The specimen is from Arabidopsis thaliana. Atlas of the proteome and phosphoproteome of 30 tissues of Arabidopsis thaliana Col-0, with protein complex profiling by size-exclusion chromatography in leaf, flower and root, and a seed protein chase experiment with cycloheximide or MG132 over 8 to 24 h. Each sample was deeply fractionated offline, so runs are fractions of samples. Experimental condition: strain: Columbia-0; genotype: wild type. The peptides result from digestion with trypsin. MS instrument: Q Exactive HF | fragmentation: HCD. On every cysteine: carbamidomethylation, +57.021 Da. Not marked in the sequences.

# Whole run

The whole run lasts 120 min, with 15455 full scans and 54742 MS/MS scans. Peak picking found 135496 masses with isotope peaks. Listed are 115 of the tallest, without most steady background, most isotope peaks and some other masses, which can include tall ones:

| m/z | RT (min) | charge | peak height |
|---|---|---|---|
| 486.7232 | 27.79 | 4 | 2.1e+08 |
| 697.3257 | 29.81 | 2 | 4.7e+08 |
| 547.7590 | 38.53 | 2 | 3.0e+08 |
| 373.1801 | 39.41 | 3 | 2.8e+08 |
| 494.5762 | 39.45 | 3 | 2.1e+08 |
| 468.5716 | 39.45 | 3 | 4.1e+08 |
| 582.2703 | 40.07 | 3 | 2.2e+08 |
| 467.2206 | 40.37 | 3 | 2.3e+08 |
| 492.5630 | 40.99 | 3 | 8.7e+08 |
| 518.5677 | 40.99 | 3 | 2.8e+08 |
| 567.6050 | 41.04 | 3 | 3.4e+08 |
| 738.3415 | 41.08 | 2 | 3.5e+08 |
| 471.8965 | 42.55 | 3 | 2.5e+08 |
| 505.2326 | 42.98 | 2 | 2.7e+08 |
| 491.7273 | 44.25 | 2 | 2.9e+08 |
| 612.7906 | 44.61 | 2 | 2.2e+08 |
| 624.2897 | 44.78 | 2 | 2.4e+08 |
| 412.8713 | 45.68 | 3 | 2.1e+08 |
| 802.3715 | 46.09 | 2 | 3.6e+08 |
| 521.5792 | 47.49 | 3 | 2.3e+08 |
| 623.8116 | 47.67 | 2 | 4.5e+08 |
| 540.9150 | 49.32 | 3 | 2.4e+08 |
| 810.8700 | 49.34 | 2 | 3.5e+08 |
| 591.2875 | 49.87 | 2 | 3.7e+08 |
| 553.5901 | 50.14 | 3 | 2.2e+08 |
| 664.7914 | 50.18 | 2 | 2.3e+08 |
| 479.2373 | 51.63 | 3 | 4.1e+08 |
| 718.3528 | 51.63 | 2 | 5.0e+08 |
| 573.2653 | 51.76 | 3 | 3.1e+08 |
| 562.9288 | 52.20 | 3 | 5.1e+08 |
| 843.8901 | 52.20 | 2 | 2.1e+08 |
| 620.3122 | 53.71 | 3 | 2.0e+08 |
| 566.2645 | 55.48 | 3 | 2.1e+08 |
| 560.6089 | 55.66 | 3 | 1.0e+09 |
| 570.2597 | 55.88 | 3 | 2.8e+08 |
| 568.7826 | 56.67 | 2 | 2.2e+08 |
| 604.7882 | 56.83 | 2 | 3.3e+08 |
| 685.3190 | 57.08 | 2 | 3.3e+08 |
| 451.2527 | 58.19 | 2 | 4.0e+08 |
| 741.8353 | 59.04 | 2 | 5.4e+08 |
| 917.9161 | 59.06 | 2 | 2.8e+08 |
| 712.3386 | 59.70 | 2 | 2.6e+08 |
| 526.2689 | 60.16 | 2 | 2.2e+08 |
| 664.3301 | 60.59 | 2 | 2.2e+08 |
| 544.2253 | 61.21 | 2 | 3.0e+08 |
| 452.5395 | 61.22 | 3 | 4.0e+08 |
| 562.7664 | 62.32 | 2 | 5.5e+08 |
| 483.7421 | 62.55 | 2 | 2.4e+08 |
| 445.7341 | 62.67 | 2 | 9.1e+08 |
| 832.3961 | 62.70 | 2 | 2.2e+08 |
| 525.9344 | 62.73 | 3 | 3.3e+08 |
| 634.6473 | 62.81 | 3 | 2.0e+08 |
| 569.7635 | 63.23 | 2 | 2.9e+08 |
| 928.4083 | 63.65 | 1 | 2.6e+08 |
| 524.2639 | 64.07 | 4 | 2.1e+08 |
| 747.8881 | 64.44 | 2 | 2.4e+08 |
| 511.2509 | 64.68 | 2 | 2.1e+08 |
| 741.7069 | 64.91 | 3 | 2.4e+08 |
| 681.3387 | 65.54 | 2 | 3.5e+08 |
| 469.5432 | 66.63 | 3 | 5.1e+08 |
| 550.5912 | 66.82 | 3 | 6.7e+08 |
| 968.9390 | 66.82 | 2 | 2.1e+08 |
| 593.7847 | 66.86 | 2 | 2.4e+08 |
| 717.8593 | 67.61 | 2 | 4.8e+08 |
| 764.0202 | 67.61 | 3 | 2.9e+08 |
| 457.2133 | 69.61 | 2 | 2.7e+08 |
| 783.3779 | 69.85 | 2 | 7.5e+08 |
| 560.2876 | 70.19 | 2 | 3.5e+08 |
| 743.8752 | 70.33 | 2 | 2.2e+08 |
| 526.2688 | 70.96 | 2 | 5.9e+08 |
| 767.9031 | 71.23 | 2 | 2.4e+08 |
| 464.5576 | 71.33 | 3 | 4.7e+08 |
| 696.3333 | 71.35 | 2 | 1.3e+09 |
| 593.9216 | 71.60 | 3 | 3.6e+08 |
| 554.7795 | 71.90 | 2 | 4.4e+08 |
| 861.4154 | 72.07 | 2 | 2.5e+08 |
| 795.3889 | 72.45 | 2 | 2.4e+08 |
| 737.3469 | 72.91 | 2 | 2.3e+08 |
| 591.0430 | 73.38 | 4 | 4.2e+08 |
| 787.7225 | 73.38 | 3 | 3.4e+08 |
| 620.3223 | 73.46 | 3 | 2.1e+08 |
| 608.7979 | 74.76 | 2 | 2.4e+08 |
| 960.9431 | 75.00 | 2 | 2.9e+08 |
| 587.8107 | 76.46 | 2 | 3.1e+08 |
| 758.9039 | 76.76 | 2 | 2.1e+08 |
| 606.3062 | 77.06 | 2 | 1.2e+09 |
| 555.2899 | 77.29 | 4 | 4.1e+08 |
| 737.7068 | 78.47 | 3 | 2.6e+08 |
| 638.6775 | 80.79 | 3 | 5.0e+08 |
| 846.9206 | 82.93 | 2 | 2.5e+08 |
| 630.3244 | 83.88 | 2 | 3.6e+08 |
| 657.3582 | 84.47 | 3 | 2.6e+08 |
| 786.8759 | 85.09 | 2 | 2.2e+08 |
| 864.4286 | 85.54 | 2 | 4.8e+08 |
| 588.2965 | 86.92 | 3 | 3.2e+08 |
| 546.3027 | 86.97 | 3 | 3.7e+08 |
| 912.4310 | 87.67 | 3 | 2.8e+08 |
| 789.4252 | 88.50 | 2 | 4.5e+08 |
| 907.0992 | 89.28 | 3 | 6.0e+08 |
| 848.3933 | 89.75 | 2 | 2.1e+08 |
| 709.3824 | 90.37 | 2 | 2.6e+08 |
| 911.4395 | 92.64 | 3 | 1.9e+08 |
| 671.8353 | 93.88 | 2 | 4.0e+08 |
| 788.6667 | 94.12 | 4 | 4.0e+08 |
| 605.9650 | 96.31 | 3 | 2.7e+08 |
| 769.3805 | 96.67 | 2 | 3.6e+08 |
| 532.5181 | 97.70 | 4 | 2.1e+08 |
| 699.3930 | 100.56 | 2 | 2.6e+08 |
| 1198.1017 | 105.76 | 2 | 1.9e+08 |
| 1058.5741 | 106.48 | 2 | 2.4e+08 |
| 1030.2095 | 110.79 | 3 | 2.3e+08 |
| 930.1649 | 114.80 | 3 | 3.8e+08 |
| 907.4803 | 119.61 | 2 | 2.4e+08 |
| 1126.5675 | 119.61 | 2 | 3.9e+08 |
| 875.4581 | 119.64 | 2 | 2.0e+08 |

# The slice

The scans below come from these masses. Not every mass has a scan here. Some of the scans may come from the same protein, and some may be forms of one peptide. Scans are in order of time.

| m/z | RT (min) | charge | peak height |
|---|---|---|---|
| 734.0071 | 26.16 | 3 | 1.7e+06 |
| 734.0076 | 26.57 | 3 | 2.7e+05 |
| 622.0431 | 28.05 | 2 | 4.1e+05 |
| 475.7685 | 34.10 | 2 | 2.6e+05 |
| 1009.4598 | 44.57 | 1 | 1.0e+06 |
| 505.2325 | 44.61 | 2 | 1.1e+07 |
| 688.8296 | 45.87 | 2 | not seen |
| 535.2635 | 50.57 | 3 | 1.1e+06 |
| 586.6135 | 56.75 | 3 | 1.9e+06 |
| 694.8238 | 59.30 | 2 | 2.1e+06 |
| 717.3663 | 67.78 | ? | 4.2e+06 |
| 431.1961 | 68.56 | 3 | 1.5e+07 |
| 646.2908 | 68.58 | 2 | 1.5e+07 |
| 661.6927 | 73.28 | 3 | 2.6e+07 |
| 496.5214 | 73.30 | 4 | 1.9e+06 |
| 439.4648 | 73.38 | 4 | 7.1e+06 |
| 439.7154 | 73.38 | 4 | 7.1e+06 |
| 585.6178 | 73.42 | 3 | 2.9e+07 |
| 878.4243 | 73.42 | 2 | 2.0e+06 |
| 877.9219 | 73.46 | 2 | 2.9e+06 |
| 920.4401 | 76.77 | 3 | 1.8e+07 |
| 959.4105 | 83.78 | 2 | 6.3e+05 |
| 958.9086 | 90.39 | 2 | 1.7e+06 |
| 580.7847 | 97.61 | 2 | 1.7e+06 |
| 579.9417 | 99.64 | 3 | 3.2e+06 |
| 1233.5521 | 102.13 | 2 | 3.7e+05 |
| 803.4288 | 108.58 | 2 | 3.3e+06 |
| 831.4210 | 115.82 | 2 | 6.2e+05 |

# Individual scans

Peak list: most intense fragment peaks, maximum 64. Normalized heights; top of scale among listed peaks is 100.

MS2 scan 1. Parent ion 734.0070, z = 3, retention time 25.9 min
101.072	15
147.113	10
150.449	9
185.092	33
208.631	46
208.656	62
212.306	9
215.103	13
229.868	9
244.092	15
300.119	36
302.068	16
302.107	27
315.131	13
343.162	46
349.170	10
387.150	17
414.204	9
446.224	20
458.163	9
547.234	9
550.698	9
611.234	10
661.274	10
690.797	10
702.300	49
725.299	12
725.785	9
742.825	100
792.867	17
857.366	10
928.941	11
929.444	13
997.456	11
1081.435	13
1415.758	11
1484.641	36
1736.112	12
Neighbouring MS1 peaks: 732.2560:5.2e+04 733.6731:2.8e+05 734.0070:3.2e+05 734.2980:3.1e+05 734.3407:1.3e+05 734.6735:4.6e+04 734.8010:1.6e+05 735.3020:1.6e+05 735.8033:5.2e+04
Peaks accounted for: 147.113 is y1 | 349.170 is y3 | 446.224 is y4 | 1484.641 is y13 | 742.825 is y13^2+ | 928.941 is y17^2+ | 215.103 is b2 | 343.162 is b3 | 414.204 is b4 | 997.456 is y9-NH3 | 300.119 is internal PSD | 315.131 is internal DQA | 101.072 is immonium Q | 929.444 is y17^2+ M+1
Matches:
1) VDQATTVPEDESSEHKPSDK as its M+1 isotope (90%)
From: Protein disulfide-isomerase 5-2 (PDIL5-2, Q94F09)

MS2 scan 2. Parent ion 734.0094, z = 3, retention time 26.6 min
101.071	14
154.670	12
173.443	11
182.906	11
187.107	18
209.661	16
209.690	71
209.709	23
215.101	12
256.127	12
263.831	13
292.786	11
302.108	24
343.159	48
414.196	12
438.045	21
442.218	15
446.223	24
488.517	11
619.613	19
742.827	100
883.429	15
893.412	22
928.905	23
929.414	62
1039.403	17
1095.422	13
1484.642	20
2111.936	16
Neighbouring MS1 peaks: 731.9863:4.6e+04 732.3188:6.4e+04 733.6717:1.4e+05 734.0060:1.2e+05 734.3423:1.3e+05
Peaks accounted for: 446.223 is y4 | 1484.642 is y13 | 742.827 is y13^2+ | 893.412 is y16^2+ | 215.101 is b2 | 343.159 is b3 | 414.196 is b4 | 187.107 is a2 | 101.071 is immonium Q
Matches:
1) VDQATTVPEDESSEHKPSDK as its M+1 isotope (90%)
From: Protein disulfide-isomerase 5-2 (PDIL5-2, Q94F09)

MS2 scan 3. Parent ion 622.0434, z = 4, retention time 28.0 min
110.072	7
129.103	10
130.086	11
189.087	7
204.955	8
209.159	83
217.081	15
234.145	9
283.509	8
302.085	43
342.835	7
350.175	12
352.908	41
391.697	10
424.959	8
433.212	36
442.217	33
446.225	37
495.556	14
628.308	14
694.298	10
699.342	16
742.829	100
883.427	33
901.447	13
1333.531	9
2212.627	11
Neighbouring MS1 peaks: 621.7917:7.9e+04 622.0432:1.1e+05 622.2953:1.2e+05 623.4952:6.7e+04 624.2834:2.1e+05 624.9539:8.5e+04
Peaks accounted for: 446.225 is y4 | 694.298 is y12^2+ | 742.829 is y13^2+ | 495.556 is y13^3+ | 628.308 is b5 | 699.342 is b6 | 350.175 is b6^2+ | 901.447 is b8 | 129.103 is y1-H2O | 130.086 is y1-NH3 | 391.697 is b7-H2O^2+ | 883.427 is b8-H2O | 442.217 is b8-H2O^2+ | 189.087 is internal ES-CO | 217.081 is internal ES | 110.072 is immonium H
Matches:
1) ERVDQATTVPEDESSEHKPSDK as its M+1 isotope (90%)
From: Protein disulfide-isomerase 5-2 (PDIL5-2, Q94F09)

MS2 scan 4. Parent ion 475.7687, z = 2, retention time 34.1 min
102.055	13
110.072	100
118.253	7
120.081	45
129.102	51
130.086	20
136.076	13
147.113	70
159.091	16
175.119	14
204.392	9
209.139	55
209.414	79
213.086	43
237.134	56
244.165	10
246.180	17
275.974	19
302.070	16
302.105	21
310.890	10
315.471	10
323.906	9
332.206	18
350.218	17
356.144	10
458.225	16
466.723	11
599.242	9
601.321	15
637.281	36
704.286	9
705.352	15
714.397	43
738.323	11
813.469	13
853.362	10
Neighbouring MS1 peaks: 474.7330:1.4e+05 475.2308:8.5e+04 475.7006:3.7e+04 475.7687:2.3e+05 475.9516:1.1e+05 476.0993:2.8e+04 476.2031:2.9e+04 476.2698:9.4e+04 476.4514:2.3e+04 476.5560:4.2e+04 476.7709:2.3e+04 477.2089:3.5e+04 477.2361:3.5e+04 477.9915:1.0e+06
Peaks accounted for: 147.113 is y1 | 246.180 is y2 | 601.321 is y5 | 714.397 is y6 | 813.469 is y7 | 237.134 is b2 | 350.218 is b3 | 705.352 is b6 | 129.102 is y1-H2O | 130.086 is y1-NH3 | 332.206 is b3-H2O | 209.139 is a2 | 356.144 is internal PEE | 102.055 is immonium E | 110.072 is immonium H
Matches:
1) HVLPEEVK (99%)
From: UDP-glycosyltransferase 84A2 (UGT84A2, Q9LVF0)

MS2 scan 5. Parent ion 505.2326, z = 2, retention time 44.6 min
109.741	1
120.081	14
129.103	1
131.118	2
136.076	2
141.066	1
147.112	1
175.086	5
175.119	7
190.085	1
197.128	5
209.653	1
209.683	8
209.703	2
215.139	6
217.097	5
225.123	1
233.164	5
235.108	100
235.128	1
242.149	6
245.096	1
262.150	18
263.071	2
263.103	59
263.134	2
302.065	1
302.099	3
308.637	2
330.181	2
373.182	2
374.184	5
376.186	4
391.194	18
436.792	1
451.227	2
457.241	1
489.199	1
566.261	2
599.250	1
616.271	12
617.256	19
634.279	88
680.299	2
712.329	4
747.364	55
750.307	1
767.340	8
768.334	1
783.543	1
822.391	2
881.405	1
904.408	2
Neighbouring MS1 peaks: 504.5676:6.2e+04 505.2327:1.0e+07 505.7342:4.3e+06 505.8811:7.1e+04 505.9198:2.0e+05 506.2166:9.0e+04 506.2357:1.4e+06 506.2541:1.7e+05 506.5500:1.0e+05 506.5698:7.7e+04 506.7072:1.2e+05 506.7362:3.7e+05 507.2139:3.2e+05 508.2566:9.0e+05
Peaks accounted for: 175.119 is y1 | 262.150 is y2 | 391.194 is y3 | 634.279 is y5 | 747.364 is y6 | 374.184 is y6^2+ | 263.103 is b2 | 376.186 is b3 | 373.182 is y3-H2O | 489.199 is y4-NH3 | 616.271 is y5-H2O | 617.256 is y5-NH3 | 308.637 is y5-H2O^2+ | 235.108 is a2 | 242.149 is internal IQ | 120.081 is immonium F
Matches:
1) DFIQDESR (99%)
From: Transmembrane protein (C24_LOCUS20097, A0A5S9XYB9)

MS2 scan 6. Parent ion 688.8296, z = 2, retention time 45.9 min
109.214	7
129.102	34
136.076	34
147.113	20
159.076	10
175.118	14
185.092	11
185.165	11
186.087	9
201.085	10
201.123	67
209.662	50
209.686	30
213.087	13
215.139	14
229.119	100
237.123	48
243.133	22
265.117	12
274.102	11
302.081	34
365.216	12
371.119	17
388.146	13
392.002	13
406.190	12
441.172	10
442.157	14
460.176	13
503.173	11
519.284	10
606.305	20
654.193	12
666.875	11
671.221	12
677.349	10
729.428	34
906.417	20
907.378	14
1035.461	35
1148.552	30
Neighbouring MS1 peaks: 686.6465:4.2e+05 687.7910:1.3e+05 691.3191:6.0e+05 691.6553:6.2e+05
Peaks accounted for: 147.113 is y1 | 406.190 is y4 | 519.284 is y5 | 606.305 is y6 | 677.349 is y7 | 906.417 is y9 | 1035.461 is y10 | 1148.552 is y11 | 229.119 is b2 | 129.102 is y1-H2O | 201.123 is a2 | 388.146 is internal DNAS
Matches:
1) VELEDNASIDSGK (99%)
From: Zinc finger CCCH domain-containing protein 41 (At3g27700, Q9LVX1)

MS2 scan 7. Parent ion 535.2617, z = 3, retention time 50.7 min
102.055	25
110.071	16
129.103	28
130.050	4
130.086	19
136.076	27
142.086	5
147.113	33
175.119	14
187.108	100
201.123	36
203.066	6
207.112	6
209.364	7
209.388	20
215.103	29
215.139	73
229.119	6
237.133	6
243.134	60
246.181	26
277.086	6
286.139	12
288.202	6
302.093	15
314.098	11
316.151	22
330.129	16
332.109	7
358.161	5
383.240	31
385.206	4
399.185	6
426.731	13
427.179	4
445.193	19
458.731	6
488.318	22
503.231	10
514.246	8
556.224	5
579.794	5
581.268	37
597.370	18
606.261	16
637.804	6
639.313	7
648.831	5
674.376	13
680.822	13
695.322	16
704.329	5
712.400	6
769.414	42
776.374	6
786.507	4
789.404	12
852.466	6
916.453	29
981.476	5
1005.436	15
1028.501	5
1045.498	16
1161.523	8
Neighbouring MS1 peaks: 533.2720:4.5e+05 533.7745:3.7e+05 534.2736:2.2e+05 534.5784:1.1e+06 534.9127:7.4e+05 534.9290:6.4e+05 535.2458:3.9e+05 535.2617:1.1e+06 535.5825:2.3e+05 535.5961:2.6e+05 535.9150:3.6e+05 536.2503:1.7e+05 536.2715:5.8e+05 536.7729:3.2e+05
Peaks accounted for: 147.113 is y1 | 246.181 is y2 | 383.240 is y3 | 597.370 is y5 | 712.400 is y6 | 769.414 is y7 | 916.453 is y8 | 458.731 is y8^2+ | 1045.498 is y9 | 579.794 is y10^2+ | 680.822 is y12^2+ | 243.134 is b2 | 445.193 is b4 | 129.103 is y1-H2O | 130.086 is y1-NH3 | 426.731 is y8-CH4SO^2+ | 514.246 is y9-H2O^2+ | 427.179 is b4-H2O | 215.139 is a2 | 314.098 is internal ESD-H2O | 316.151 is internal SDL | 332.109 is internal ESD | 358.161 is internal DLE | 102.055 is immonium E | 110.071 is immonium H
Matches:
1) IESDLEM[Oxidation]GDTIHVK as its M+1 isotope (99%)
From: ALA-interacting subunit 3 (ALIS3, Q9SLK2)

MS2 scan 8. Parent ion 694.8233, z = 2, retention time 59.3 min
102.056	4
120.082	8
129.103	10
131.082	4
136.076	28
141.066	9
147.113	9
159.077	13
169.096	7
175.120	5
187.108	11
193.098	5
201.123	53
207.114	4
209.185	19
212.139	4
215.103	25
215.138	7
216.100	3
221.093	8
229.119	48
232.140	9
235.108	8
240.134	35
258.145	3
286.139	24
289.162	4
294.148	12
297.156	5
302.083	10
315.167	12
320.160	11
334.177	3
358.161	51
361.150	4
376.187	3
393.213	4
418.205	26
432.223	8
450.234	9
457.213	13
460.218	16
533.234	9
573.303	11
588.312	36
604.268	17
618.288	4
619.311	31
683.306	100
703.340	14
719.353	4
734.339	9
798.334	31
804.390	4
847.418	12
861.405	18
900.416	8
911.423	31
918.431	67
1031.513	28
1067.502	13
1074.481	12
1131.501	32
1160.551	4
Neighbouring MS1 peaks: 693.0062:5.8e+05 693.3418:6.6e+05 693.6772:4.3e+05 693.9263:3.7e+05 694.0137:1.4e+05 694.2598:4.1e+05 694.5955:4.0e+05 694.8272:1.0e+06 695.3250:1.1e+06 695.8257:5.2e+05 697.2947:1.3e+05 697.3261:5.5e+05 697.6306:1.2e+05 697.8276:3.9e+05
Peaks accounted for: 147.113 is y1 | 294.148 is y2 | 457.213 is y3 | 683.306 is y5 | 798.334 is y6 | 911.423 is y7 | 1074.481 is y8 | 1131.501 is y9 | 159.077 is b2 | 258.145 is b3 | 315.167 is b4 | 129.103 is y1-H2O | 393.213 is y3-CH4SO | 619.311 is y5-CH4SO | 734.339 is y6-CH4SO | 847.418 is y7-CH4SO | 1067.502 is y9-CH4SO | 141.066 is b2-H2O | 240.134 is b3-H2O | 297.156 is b4-H2O | 460.218 is b5-H2O | 573.303 is b6-H2O | 131.082 is a2 | 320.160 is internal VGY | 334.177 is internal GYL | 102.056 is immonium E | 136.076 is immonium Y
Matches:
1) GTVGYLDPEYM[Oxidation]K (99%)
From: Calmodulin-binding receptor-like cytoplasmic kinase 3 (CRCK3, Q9ASQ5)
Another precursor seems to contribute: DLEIGGTVADGEGR (2+), giving 175.120 is y1 | 229.119 is b2 | 232.140 is y2 | 358.161 is b3 | 418.205 is y4 | 533.234 is y5 | 604.268 is y6 | 703.340 is y7 | 804.390 is y8 | 861.405 is y9 | 918.431 is y10 | 1031.513 is y11 | 1160.551 is y12

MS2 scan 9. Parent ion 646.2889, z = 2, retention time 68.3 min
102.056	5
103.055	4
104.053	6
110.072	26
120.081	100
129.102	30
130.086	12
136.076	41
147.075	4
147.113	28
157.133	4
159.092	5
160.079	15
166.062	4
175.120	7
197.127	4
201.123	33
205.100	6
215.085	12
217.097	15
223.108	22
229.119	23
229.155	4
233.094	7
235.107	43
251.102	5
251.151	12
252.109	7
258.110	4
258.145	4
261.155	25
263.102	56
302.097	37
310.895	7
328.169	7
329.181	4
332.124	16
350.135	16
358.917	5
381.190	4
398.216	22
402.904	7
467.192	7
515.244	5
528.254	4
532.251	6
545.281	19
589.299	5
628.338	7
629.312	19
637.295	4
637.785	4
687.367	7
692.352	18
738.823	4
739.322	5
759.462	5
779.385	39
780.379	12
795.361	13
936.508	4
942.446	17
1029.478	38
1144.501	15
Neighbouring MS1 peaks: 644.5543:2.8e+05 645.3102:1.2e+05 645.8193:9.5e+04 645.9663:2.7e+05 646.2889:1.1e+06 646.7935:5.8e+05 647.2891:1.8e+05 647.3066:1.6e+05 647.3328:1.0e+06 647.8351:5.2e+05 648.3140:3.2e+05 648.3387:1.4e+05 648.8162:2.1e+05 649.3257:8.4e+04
Peaks accounted for: 147.113 is y1 | 261.155 is y2 | 398.216 is y3 | 545.281 is y4 | 692.352 is y5 | 779.385 is y6 | 942.446 is y7 | 1029.478 is y8 | 515.244 is y8^2+ | 1144.501 is y9 | 263.102 is b2 | 350.135 is b3 | 129.102 is y1-H2O | 130.086 is y1-NH3 | 381.190 is y3-NH3 | 528.254 is y4-NH3 | 332.124 is b3-H2O | 235.107 is a2 | 637.295 is p-H2O^2+ | 637.785 is p-NH3^2+ | 223.108 is internal SY-CO | 233.094 is internal SY-H2O | 251.102 is internal SY | 252.109 is internal HN | 110.072 is immonium H | 120.081 is immonium F | 136.076 is immonium Y
Matches:
1) FDSYSFFHNK (99%)
From: Polygalacturonase inhibitor 2 (PGIP2, Q9M5J8)

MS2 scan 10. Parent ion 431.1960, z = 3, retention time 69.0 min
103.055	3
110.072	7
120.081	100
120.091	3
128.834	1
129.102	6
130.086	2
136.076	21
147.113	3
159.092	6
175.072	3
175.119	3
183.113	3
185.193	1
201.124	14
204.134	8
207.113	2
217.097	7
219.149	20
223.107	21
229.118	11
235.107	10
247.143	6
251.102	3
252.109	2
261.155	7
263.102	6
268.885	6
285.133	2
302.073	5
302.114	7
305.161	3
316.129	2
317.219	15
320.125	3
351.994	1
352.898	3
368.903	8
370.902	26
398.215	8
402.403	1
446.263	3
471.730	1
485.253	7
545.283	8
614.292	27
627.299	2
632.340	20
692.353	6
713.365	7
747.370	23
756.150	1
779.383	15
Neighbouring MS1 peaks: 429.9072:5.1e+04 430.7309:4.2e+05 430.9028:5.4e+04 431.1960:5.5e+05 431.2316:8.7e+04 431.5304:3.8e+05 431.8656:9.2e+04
The same neutral mass as scan 9, in a different charge state. Recurring here: scan 9's b2, y1, y2, y3, y4, y5 and y6.
Peaks accounted for: 147.113 is y1 | 261.155 is y2 | 398.215 is y3 | 545.283 is y4 | 692.353 is y5 | 779.383 is y6 | 471.730 is y7^2+ | 263.102 is b2 | 129.102 is y1-H2O | 130.086 is y1-NH3 | 235.107 is a2 | 110.072 is immonium H | 120.081 is immonium F | 136.076 is immonium Y
Matches:
1) FDSYSFFHNK (99%)
From: Polygalacturonase inhibitor 2 (PGIP2, Q9M5J8)
Another precursor seems to contribute: IDWELGK (2+), giving 204.134 is y2 | 229.118 is b2 | 317.219 is y3 | 446.263 is y4 | 632.340 is y5 | 747.370 is y6

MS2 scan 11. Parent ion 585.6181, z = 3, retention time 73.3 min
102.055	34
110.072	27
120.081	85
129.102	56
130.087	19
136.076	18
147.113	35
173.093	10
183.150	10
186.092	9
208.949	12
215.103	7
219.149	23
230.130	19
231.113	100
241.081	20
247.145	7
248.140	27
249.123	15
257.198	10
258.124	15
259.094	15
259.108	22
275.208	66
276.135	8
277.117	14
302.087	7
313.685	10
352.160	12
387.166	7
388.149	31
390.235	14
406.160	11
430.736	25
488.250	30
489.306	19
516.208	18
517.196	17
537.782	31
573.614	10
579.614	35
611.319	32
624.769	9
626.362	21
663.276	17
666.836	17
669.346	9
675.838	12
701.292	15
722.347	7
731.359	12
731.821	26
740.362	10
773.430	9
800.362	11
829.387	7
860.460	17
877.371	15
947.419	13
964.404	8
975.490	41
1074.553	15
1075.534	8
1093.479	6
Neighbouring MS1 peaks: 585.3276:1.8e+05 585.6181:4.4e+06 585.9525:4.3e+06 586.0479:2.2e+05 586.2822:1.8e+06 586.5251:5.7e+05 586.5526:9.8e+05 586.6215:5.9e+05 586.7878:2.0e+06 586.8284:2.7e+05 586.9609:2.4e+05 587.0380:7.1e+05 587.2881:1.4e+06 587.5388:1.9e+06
Peaks accounted for: 147.113 is y1 | 275.208 is y2 | 390.235 is y3 | 489.306 is y4 | 626.362 is y5 | 313.685 is y5^2+ | 773.430 is y6 | 860.460 is y7 | 430.736 is y7^2+ | 975.490 is y8 | 488.250 is y8^2+ | 1074.553 is y9 | 537.782 is y9^2+ | 611.319 is y10^2+ | 675.838 is y11^2+ | 740.362 is y12^2+ | 276.135 is b2 | 129.102 is y1-H2O | 130.087 is y1-NH3 | 257.198 is y2-H2O | 666.836 is y11-H2O^2+ | 731.359 is y12-H2O^2+ | 258.124 is b2-H2O | 259.108 is b2-NH3 | 387.166 is b3-H2O | 388.149 is b3-NH3 | 516.208 is b4-H2O | 517.196 is b4-NH3 | 663.276 is b5-H2O | 877.371 is b7-H2O | 964.404 is b8-H2O | 624.769 is b10-H2O^2+ | 731.821 is b12-H2O^2+ | 248.140 is a2 | 579.614 is p-H2O^3+ | 215.103 is internal VD | 219.149 is internal FV-CO | 241.081 is internal EE-H2O | 247.145 is internal FV | 249.123 is internal FE-CO | 259.094 is internal EE | 277.117 is internal FE | 352.160 is internal HVD | 406.160 is internal FEE | 102.055 is immonium E | 110.072 is immonium H | 120.081 is immonium F
Matches:
1) QFEEFVDSFHVDKK (99%)
From: Protein disulfide-isomerase 5-2 (PDIL5-2, Q94F09)

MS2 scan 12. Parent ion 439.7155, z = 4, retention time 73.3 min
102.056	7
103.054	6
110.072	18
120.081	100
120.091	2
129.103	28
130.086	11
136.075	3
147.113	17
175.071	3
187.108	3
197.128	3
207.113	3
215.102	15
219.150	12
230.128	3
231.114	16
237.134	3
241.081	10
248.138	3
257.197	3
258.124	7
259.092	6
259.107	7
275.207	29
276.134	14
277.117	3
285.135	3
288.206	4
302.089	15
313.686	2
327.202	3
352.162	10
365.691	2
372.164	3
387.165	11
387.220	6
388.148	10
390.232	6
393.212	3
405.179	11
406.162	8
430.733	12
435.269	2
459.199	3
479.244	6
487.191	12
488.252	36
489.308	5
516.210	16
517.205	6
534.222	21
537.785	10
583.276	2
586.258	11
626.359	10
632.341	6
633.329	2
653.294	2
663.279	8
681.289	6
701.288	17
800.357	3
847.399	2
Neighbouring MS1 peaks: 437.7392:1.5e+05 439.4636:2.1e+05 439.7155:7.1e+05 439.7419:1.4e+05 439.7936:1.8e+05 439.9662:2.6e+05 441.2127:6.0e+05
Peaks accounted for: 147.113 is y1 | 275.207 is y2 | 390.232 is y3 | 489.308 is y4 | 626.359 is y5 | 313.686 is y5^2+ | 387.220 is y6^2+ | 430.733 is y7^2+ | 488.252 is y8^2+ | 537.785 is y9^2+ | 276.134 is b2 | 405.179 is b3 | 534.222 is b4 | 681.289 is b5 | 129.103 is y1-H2O | 130.086 is y1-NH3 | 257.197 is y2-H2O | 187.108 is y3-NH3^2+ | 479.244 is y8-H2O^2+ | 258.124 is b2-H2O | 259.107 is b2-NH3 | 387.165 is b3-H2O | 388.148 is b3-NH3 | 516.210 is b4-H2O | 663.279 is b5-H2O | 248.138 is a2 | 653.294 is a5 | 215.102 is internal VD | 237.134 is internal HV | 241.081 is internal EE-H2O | 259.092 is internal EE | 277.117 is internal FE | 285.135 is internal FH | 352.162 is internal HVD | 372.164 is internal SFH | 406.162 is internal FEE | 487.191 is internal DSFH | 102.056 is immonium E | 110.072 is immonium H | 120.081 is immonium F
Matches:
1) QFEEFVDSFHVDKK as its M+1 isotope (99%)
From: Protein disulfide-isomerase 5-2 (PDIL5-2, Q94F09)

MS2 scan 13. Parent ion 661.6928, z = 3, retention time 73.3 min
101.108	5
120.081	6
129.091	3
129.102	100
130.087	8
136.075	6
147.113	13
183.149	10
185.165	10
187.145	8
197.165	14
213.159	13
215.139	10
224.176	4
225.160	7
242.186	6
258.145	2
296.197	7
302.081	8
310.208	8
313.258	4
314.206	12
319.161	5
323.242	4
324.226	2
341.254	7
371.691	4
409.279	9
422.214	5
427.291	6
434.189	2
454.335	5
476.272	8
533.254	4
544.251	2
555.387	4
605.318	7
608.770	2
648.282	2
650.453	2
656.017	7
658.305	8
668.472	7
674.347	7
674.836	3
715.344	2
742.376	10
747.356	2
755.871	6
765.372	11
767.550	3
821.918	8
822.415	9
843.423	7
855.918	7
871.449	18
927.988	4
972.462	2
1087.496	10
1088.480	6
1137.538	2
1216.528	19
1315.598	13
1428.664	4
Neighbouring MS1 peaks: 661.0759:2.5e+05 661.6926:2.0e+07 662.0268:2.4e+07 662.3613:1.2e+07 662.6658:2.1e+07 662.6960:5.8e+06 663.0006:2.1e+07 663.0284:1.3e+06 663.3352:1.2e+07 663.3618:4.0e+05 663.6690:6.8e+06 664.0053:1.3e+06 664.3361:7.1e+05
Peaks accounted for: 147.113 is y1 | 476.272 is y4 | 605.318 is y5 | 742.376 is y6 | 371.691 is y6^2+ | 843.423 is y7 | 422.214 is y7^2+ | 972.462 is y8 | 1087.496 is y9 | 544.251 is y9^2+ | 1216.528 is y10 | 608.770 is y10^2+ | 1315.598 is y11 | 658.305 is y11^2+ | 1428.664 is y12 | 765.372 is y13^2+ | 821.918 is y14^2+ | 871.449 is y15^2+ | 927.988 is y16^2+ | 242.186 is b2 | 341.254 is b3 | 454.335 is b4 | 555.387 is b5 | 668.472 is b6 | 767.550 is b7 | 129.102 is y1-H2O | 130.087 is y1-NH3 | 258.145 is y2-H2O | 224.176 is b2-H2O | 225.160 is b2-NH3 | 323.242 is b3-H2O | 324.226 is b3-NH3 | 650.453 is b6-H2O | 101.108 is a1 | 313.258 is a3 | 656.017 is p-NH3^3+ | 185.165 is internal IV-CO | 187.145 is internal LT-CO | 213.159 is internal IV | 215.139 is internal LT | 296.197 is internal VLT-H2O | 314.206 is internal VLT | 427.291 is internal IVLT | 822.415 is y14^2+ M+1
Matches:
1) KIVLTIVEDETHESLEK (99%)
From: Protein disulfide-isomerase 5-2 (PDIL5-2, Q94F09)

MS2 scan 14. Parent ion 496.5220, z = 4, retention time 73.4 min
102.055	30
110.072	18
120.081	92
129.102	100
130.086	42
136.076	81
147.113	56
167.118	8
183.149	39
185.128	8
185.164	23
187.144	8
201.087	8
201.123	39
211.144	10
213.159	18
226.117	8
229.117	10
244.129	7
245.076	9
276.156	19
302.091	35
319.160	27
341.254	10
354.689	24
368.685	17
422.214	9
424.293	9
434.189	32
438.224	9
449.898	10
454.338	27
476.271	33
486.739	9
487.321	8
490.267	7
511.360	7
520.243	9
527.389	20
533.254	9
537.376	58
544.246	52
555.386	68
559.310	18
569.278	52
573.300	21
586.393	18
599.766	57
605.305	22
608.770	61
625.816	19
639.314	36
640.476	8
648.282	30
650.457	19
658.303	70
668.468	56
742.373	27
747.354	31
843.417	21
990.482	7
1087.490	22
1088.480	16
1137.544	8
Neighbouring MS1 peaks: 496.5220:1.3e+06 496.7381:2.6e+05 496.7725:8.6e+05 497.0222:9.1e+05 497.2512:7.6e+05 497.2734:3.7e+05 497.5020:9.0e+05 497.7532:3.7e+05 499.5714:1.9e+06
Same neutral mass as scan 13, at another charge and at about the same time. The peaks in common include that scan's y4, y6, y7, y7^2+, y9, y9^2+, y10^2+ and y11^2+.
Peaks accounted for: 147.113 is y1 | 276.156 is y2 | 476.271 is y4 | 742.373 is y6 | 843.417 is y7 | 422.214 is y7^2+ | 486.739 is y8^2+ | 1087.490 is y9 | 544.246 is y9^2+ | 608.770 is y10^2+ | 658.303 is y11^2+ | 341.254 is b3 | 454.338 is b4 | 555.386 is b5 | 668.468 is b6 | 129.102 is y1-H2O | 130.086 is y1-NH3 | 599.766 is y10-H2O^2+ | 537.376 is b5-H2O | 650.457 is b6-H2O | 527.389 is a5 | 640.476 is a6 | 185.164 is internal IV-CO | 201.123 is internal SL | 213.159 is internal IV | 229.117 is internal VE | 245.076 is internal ED | 102.055 is immonium E | 110.072 is immonium H
Matches:
1) KIVLTIVEDETHESLEK (99%)
From: Protein disulfide-isomerase 5-2 (PDIL5-2, Q94F09)

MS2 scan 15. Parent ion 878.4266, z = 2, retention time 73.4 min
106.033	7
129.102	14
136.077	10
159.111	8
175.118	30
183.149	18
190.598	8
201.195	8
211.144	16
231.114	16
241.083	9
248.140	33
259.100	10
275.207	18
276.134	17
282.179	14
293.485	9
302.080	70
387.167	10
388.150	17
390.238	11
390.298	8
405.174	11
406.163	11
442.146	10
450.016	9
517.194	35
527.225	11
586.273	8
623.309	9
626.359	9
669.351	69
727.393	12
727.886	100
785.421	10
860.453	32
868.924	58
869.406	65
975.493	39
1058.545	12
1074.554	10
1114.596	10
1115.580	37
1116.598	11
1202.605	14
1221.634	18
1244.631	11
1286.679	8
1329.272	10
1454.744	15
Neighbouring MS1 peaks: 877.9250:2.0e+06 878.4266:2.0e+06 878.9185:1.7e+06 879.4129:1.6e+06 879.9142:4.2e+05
Peaks accounted for: 275.207 is y2 | 390.238 is y3 | 626.359 is y5 | 860.453 is y7 | 975.493 is y8 | 1074.554 is y9 | 1221.634 is y10 | 276.134 is b2 | 405.174 is b3 | 129.102 is y1-H2O | 387.167 is b3-H2O | 388.150 is b3-NH3 | 517.194 is b4-NH3 | 248.140 is a2 | 868.924 is p-H2O^2+ | 869.406 is p-NH3^2+ | 406.163 is internal FEE
Matches:
1) QFEEFVDSFHVDKK as its M+1 isotope (99%)
From: Protein disulfide-isomerase 5-2 (PDIL5-2, Q94F09)

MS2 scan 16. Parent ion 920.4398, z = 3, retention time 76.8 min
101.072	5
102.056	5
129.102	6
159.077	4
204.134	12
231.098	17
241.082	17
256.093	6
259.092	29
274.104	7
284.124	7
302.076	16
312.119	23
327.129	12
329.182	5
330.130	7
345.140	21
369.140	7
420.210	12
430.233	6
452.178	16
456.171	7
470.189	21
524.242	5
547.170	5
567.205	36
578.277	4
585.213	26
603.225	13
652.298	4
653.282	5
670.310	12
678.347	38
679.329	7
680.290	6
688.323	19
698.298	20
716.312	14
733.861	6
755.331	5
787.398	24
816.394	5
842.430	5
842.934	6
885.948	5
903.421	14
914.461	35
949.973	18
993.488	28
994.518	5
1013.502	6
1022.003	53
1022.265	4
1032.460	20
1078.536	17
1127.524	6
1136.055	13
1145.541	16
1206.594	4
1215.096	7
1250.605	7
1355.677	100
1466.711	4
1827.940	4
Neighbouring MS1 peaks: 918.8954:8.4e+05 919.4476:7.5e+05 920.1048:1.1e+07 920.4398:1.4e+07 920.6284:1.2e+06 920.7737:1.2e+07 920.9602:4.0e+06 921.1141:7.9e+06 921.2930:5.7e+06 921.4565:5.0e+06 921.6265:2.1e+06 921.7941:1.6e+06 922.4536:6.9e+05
Peaks accounted for: 204.134 is y2 | 420.210 is y4 | 578.277 is y6 | 679.329 is y7 | 816.394 is y8 | 903.421 is y9 | 1032.460 is y10 | 1145.541 is y11 | 1355.677 is y13 | 678.347 is y13^2+ | 842.430 is y16^2+ | 885.948 is y17^2+ | 914.461 is y18^2+ | 949.973 is y19^2+ | 993.488 is y20^2+ | 1022.003 is y21^2+ | 1078.536 is y22^2+ | 1136.055 is y23^2+ | 1215.096 is y25^2+ | 1250.605 is y26^2+ | 259.092 is b2 | 330.130 is b3 | 603.225 is b6 | 716.312 is b7 | 129.102 is y1-H2O | 1127.524 is y11-H2O | 1466.711 is y14-NH3 | 733.861 is y14-NH3^2+ | 1013.502 is y21-NH3^2+ | 1206.594 is y25-NH3^2+ | 241.082 is b2-H2O | 312.119 is b3-H2O | 369.140 is b4-H2O | 470.189 is b5-H2O | 585.213 is b6-H2O | 698.298 is b7-H2O | 755.331 is b8-H2O | 102.056 is a1 | 231.098 is a2 | 159.077 is internal GT | 256.093 is internal GTD-H2O | 274.104 is internal GTD | 329.182 is internal SLQ | 345.140 is internal AGTD | 101.072 is immonium Q | 842.934 is y16^2+ M+1
Matches:
1) EEAGTDLGSAGSSLQPLLESHTSASEGK as its M+1 isotope (99%)
From: PWWP domain-containing protein 1 (PDP1, F4K4D6)

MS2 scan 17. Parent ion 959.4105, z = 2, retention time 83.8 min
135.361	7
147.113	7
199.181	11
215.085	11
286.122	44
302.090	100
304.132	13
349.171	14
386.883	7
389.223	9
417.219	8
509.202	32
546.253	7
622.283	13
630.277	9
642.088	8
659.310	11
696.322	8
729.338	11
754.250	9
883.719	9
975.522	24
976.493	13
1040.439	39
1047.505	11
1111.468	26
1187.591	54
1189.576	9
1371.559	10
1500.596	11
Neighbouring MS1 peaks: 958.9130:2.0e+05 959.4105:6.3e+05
Peaks accounted for: 147.113 is y1 | 349.171 is y3 | 509.202 is y4 | 622.283 is y5 | 1040.439 is y9 | 1111.468 is y10 | 1371.559 is y12 | 1500.596 is y13 | 304.132 is b3 | 417.219 is b4 | 546.253 is b5 | 215.085 is b2-H2O | 286.122 is b3-H2O | 389.223 is a4
Matches:
1) MTAIEEMAGM[Oxidation]DVLCSDK as its M+1 isotope (99%)
From: ATPase 6, plasma membrane-type (AHA6, Q9SH76) (or a close relative)

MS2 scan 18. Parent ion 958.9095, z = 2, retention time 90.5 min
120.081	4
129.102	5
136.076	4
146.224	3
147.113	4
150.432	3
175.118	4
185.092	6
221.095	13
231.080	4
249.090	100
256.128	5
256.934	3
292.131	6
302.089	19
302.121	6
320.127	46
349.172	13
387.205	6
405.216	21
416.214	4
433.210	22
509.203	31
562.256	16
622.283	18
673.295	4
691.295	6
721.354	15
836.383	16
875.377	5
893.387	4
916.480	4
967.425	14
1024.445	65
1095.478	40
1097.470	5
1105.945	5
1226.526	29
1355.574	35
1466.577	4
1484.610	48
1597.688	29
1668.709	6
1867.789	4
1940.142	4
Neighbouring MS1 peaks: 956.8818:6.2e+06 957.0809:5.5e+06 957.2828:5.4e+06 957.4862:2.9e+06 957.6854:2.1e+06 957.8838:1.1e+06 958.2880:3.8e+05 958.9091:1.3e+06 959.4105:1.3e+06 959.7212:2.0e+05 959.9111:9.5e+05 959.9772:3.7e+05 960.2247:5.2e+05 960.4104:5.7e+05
Peaks accounted for: 147.113 is y1 | 349.172 is y3 | 509.203 is y4 | 622.283 is y5 | 721.354 is y6 | 836.383 is y7 | 967.425 is y8 | 1024.445 is y9 | 1095.478 is y10 | 1226.526 is y11 | 1355.574 is y12 | 1484.610 is y13 | 1597.688 is y14 | 1668.709 is y15 | 249.090 is b2 | 320.127 is b3 | 433.210 is b4 | 562.256 is b5 | 691.295 is b6 | 893.387 is b8 | 129.102 is y1-H2O | 1466.577 is y13-H2O | 185.092 is b2-CH4SO | 231.080 is b2-H2O | 256.128 is b3-CH4SO | 302.121 is b3-H2O | 673.295 is b6-H2O | 221.095 is a2 | 292.131 is a3 | 405.216 is a4
Matches:
1) M[Oxidation]TAIEEMAGMDVLCSDK (99%)
From: ATPase 6, plasma membrane-type (AHA6, Q9SH76) (or a close relative)

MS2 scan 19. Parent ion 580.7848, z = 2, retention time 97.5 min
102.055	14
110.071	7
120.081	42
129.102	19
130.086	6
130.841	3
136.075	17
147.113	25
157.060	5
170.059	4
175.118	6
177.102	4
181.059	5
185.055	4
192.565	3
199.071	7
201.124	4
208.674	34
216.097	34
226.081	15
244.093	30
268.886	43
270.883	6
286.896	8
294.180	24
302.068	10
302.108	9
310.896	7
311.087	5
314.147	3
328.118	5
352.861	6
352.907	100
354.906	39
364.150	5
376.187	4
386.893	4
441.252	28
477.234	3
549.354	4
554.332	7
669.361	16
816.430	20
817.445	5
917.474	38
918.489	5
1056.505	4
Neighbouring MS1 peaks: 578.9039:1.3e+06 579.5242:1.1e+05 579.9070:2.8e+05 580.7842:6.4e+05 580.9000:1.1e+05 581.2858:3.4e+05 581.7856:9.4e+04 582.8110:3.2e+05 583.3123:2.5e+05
Peaks accounted for: 147.113 is y1 | 294.180 is y2 | 441.252 is y3 | 554.332 is y4 | 669.361 is y5 | 816.430 is y6 | 917.474 is y7 | 244.093 is b2 | 129.102 is y1-H2O | 130.086 is y1-NH3 | 226.081 is b2-H2O | 328.118 is b3-NH3 | 216.097 is a2 | 364.150 is internal TFD | 376.187 is internal FDI | 477.234 is internal TFDI | 102.055 is immonium E | 120.081 is immonium F
Matches:
1) NETFDIFFK (99%)
From: NAD-dependent protein deacetylase SRT1 (SRT1, Q9FE17)

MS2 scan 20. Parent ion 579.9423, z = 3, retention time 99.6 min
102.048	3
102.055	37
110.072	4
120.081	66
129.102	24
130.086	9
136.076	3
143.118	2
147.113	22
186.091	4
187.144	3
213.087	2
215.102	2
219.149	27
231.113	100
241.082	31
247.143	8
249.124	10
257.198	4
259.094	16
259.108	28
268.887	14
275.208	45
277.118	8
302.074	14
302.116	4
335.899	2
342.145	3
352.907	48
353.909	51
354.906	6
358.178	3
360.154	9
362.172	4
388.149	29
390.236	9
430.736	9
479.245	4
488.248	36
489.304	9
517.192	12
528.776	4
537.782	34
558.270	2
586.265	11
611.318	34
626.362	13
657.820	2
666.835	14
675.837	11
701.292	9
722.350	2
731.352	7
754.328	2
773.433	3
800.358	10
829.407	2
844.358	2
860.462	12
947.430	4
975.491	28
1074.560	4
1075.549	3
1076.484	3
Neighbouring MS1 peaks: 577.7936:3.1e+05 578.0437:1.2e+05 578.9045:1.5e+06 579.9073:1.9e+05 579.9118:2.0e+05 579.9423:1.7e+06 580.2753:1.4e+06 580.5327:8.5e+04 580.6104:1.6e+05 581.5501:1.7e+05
Compared with scan 11, this peptide measures about 17.03 Da lighter. Recurring here: that scan's y7, y7^2+, y8, y8^2+, y9, y9^2+, y10^2+ and y11^2+. Shifted by that mass: that scan's b2 to 259.108.
Peaks accounted for: 147.113 is y1 | 275.208 is y2 | 390.236 is y3 | 489.304 is y4 | 626.362 is y5 | 773.433 is y6 | 860.462 is y7 | 430.736 is y7^2+ | 975.491 is y8 | 488.248 is y8^2+ | 1074.560 is y9 | 537.782 is y9^2+ | 611.318 is y10^2+ | 675.837 is y11^2+ | 259.108 is b2 | 388.149 is b3 | 517.192 is b4 | 129.102 is y1-H2O | 130.086 is y1-NH3 | 257.198 is y2-H2O | 479.245 is y8-H2O^2+ | 528.776 is y9-H2O^2+ | 666.835 is y11-H2O^2+ | 731.352 is y12-H2O^2+ | 231.113 is a2 | 360.154 is a3 | 215.102 is internal VD | 219.149 is internal FV-CO | 241.082 is internal EE-H2O | 247.143 is internal FV | 249.124 is internal FE-CO | 259.094 is internal EE | 277.118 is internal FE | 362.172 is internal FVD | 102.055 is immonium E | 110.072 is immonium H | 120.081 is immonium F
Matches:
1) [Gln->pyro-Glu]-QFEEFVDSFHVDKK (99%)
From: Protein disulfide-isomerase 5-2 (PDIL5-2, Q94F09)

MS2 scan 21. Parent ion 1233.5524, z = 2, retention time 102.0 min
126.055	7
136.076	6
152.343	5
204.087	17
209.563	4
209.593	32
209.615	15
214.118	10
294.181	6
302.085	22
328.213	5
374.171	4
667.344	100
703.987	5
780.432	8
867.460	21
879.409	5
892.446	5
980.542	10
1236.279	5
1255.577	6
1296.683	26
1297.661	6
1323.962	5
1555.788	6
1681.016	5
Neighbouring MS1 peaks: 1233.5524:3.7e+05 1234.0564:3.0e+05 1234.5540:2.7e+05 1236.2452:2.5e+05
Peaks accounted for: 294.181 is y2 | 667.344 is y5 | 780.432 is y6 | 867.460 is y7 | 980.542 is y8 | 1296.683 is y11 | 1555.788 is y13 | 214.118 is b2 | 374.171 is internal PFE | 136.076 is immonium Y
Matches:
1) VNYSDGCDCVSTQLSLPFEFK (90%)
From: NAD-dependent protein deacetylase SRT1 (SRT1, Q9FE17)

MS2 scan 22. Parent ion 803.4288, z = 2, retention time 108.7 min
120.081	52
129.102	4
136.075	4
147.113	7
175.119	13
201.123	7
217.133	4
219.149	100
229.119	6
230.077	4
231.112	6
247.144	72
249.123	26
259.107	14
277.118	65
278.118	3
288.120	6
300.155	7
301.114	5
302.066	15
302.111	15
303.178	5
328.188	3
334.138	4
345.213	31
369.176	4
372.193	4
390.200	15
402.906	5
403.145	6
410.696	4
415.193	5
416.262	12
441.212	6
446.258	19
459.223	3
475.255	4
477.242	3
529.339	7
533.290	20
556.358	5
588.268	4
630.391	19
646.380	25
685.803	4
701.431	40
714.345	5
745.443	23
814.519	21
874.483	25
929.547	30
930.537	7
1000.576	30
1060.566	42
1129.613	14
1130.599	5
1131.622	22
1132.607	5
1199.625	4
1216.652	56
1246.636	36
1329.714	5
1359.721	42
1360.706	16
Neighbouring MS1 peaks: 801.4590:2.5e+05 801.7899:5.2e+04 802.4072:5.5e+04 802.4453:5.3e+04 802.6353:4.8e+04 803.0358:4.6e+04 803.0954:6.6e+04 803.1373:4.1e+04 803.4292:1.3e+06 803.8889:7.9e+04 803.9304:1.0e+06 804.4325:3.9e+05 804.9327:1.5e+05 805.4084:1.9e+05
Peaks accounted for: 175.119 is y1 | 303.178 is y2 | 416.262 is y3 | 529.339 is y4 | 630.391 is y5 | 701.431 is y6 | 814.519 is y7 | 929.547 is y8 | 1000.576 is y9 | 1129.613 is y10 | 1216.652 is y11 | 1329.714 is y12 | 277.118 is b2 | 390.200 is b3 | 477.242 is b4 | 1199.625 is y11-NH3 | 259.107 is b2-H2O | 372.193 is b3-H2O | 459.223 is b4-H2O | 588.268 is b5-H2O | 249.123 is a2 | 201.123 is internal IS | 229.119 is internal DI | 288.120 is internal SEA | 300.155 is internal ADI | 403.145 is internal SEAD | 120.081 is immonium F
Matches:
1) EFISEADIATLLQR (99%)
From: Myb-family transcription factor, putative (F16M22.4, Q9C548)

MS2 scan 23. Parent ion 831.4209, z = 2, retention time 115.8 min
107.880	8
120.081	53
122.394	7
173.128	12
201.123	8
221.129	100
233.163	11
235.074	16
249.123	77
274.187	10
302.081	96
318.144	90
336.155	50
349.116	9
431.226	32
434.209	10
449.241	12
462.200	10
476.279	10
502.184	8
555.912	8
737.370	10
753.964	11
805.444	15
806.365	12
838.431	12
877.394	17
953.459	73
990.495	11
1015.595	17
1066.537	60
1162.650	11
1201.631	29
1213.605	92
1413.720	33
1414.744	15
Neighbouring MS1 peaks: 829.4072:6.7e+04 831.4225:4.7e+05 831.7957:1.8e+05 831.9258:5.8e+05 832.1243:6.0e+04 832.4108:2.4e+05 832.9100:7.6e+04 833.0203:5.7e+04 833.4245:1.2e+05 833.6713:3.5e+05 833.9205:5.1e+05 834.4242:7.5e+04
Peaks accounted for: 737.370 is y6 | 838.431 is y7 | 953.459 is y8 | 1066.537 is y9 | 1213.605 is y10 | 1413.720 is y12 | 249.123 is b2 | 336.155 is b3 | 449.241 is b4 | 318.144 is b3-H2O | 431.226 is b4-H2O | 221.129 is a2 | 173.128 is internal SI-CO | 201.123 is internal SI | 120.081 is immonium F
Matches:
1) TFSIFIDTFNSLEK (99%)
From: UDP-glycosyltransferase 84A2 (UGT84A2, Q9LVF0)

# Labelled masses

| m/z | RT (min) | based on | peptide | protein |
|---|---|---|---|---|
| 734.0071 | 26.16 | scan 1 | VDQATTVPEDESSEHKPSDK as its M+1 isotope | PDIL5-2 |
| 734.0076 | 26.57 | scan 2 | VDQATTVPEDESSEHKPSDK as its M+1 isotope | PDIL5-2 |
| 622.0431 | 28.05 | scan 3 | ERVDQATTVPEDESSEHKPSDK as its M+1 isotope | PDIL5-2 |
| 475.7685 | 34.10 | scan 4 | HVLPEEVK | UGT84A2 |
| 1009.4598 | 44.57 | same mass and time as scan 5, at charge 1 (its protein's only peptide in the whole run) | DFIQDESR | Transmembrane protein (A0A5S9XYB9) (rests on one peptide) |
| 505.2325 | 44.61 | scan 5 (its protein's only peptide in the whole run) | DFIQDESR | Transmembrane protein (A0A5S9XYB9) (rests on one peptide) |
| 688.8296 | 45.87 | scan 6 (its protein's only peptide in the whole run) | VELEDNASIDSGK | At3g27700 (rests on one peptide) |
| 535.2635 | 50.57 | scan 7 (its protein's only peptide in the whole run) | IESDLEM[Oxidation]GDTIHVK as its M+1 isotope | ALIS3 (rests on one peptide) |
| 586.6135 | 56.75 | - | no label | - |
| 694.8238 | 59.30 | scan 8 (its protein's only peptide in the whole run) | GTVGYLDPEYM[Oxidation]K | CRCK3 (rests on one peptide) |
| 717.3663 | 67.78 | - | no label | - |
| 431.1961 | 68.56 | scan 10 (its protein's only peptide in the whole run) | FDSYSFFHNK | PGIP2 (rests on one peptide) |
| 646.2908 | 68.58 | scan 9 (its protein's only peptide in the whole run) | FDSYSFFHNK | PGIP2 (rests on one peptide) |
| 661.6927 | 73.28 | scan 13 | KIVLTIVEDETHESLEK | PDIL5-2 |
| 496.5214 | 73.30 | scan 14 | KIVLTIVEDETHESLEK | PDIL5-2 |
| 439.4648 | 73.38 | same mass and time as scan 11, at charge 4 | QFEEFVDSFHVDKK | PDIL5-2 |
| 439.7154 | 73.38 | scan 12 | QFEEFVDSFHVDKK as its M+1 isotope | PDIL5-2 |
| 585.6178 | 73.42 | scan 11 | QFEEFVDSFHVDKK | PDIL5-2 |
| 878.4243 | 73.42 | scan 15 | QFEEFVDSFHVDKK as its M+1 isotope | PDIL5-2 |
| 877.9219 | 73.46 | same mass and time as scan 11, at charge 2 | QFEEFVDSFHVDKK | PDIL5-2 |
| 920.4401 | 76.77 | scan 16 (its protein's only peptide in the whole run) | EEAGTDLGSAGSSLQPLLESHTSASEGK as its M+1 isotope | PDP1 (rests on one peptide) |
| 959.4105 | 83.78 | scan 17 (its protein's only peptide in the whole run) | MTAIEEMAGM[Oxidation]DVLCSDK as its M+1 isotope | AHA6 (or a close relative) (rests on one peptide) |
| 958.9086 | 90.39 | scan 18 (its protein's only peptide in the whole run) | M[Oxidation]TAIEEMAGMDVLCSDK | AHA6 (or a close relative) (rests on one peptide) |
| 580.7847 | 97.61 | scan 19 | NETFDIFFK | SRT1 |
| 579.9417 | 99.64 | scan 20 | [Gln->pyro-Glu]-QFEEFVDSFHVDKK | PDIL5-2 |
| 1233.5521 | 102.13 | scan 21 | VNYSDGCDCVSTQLSLPFEFK | SRT1 |
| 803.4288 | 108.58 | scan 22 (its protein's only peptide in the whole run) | EFISEADIATLLQR | F16M22.4 (rests on one peptide) |
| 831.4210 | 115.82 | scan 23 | TFSIFIDTFNSLEK | UGT84A2 |

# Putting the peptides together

- Scans 1, 2, 3, 11, 12, 13, 14, 15 and 20: 4 peptides of Protein disulfide-isomerase 5-2 (PDIL5-2, Q94F09). These scans cover residues 261-277, 301-314 and 416-437 of its 440 residues.
- Scans 4 and 23: 2 peptides of UDP-glycosyltransferase 84A2 (UGT84A2, Q9LVF0). These scans cover residues 219-232 and 334-341 of its 496 residues.
- Scans 19 and 21: 2 peptides of NAD-dependent protein deacetylase SRT1 (SRT1, Q9FE17). These scans cover residues 343-372 of its 473 residues.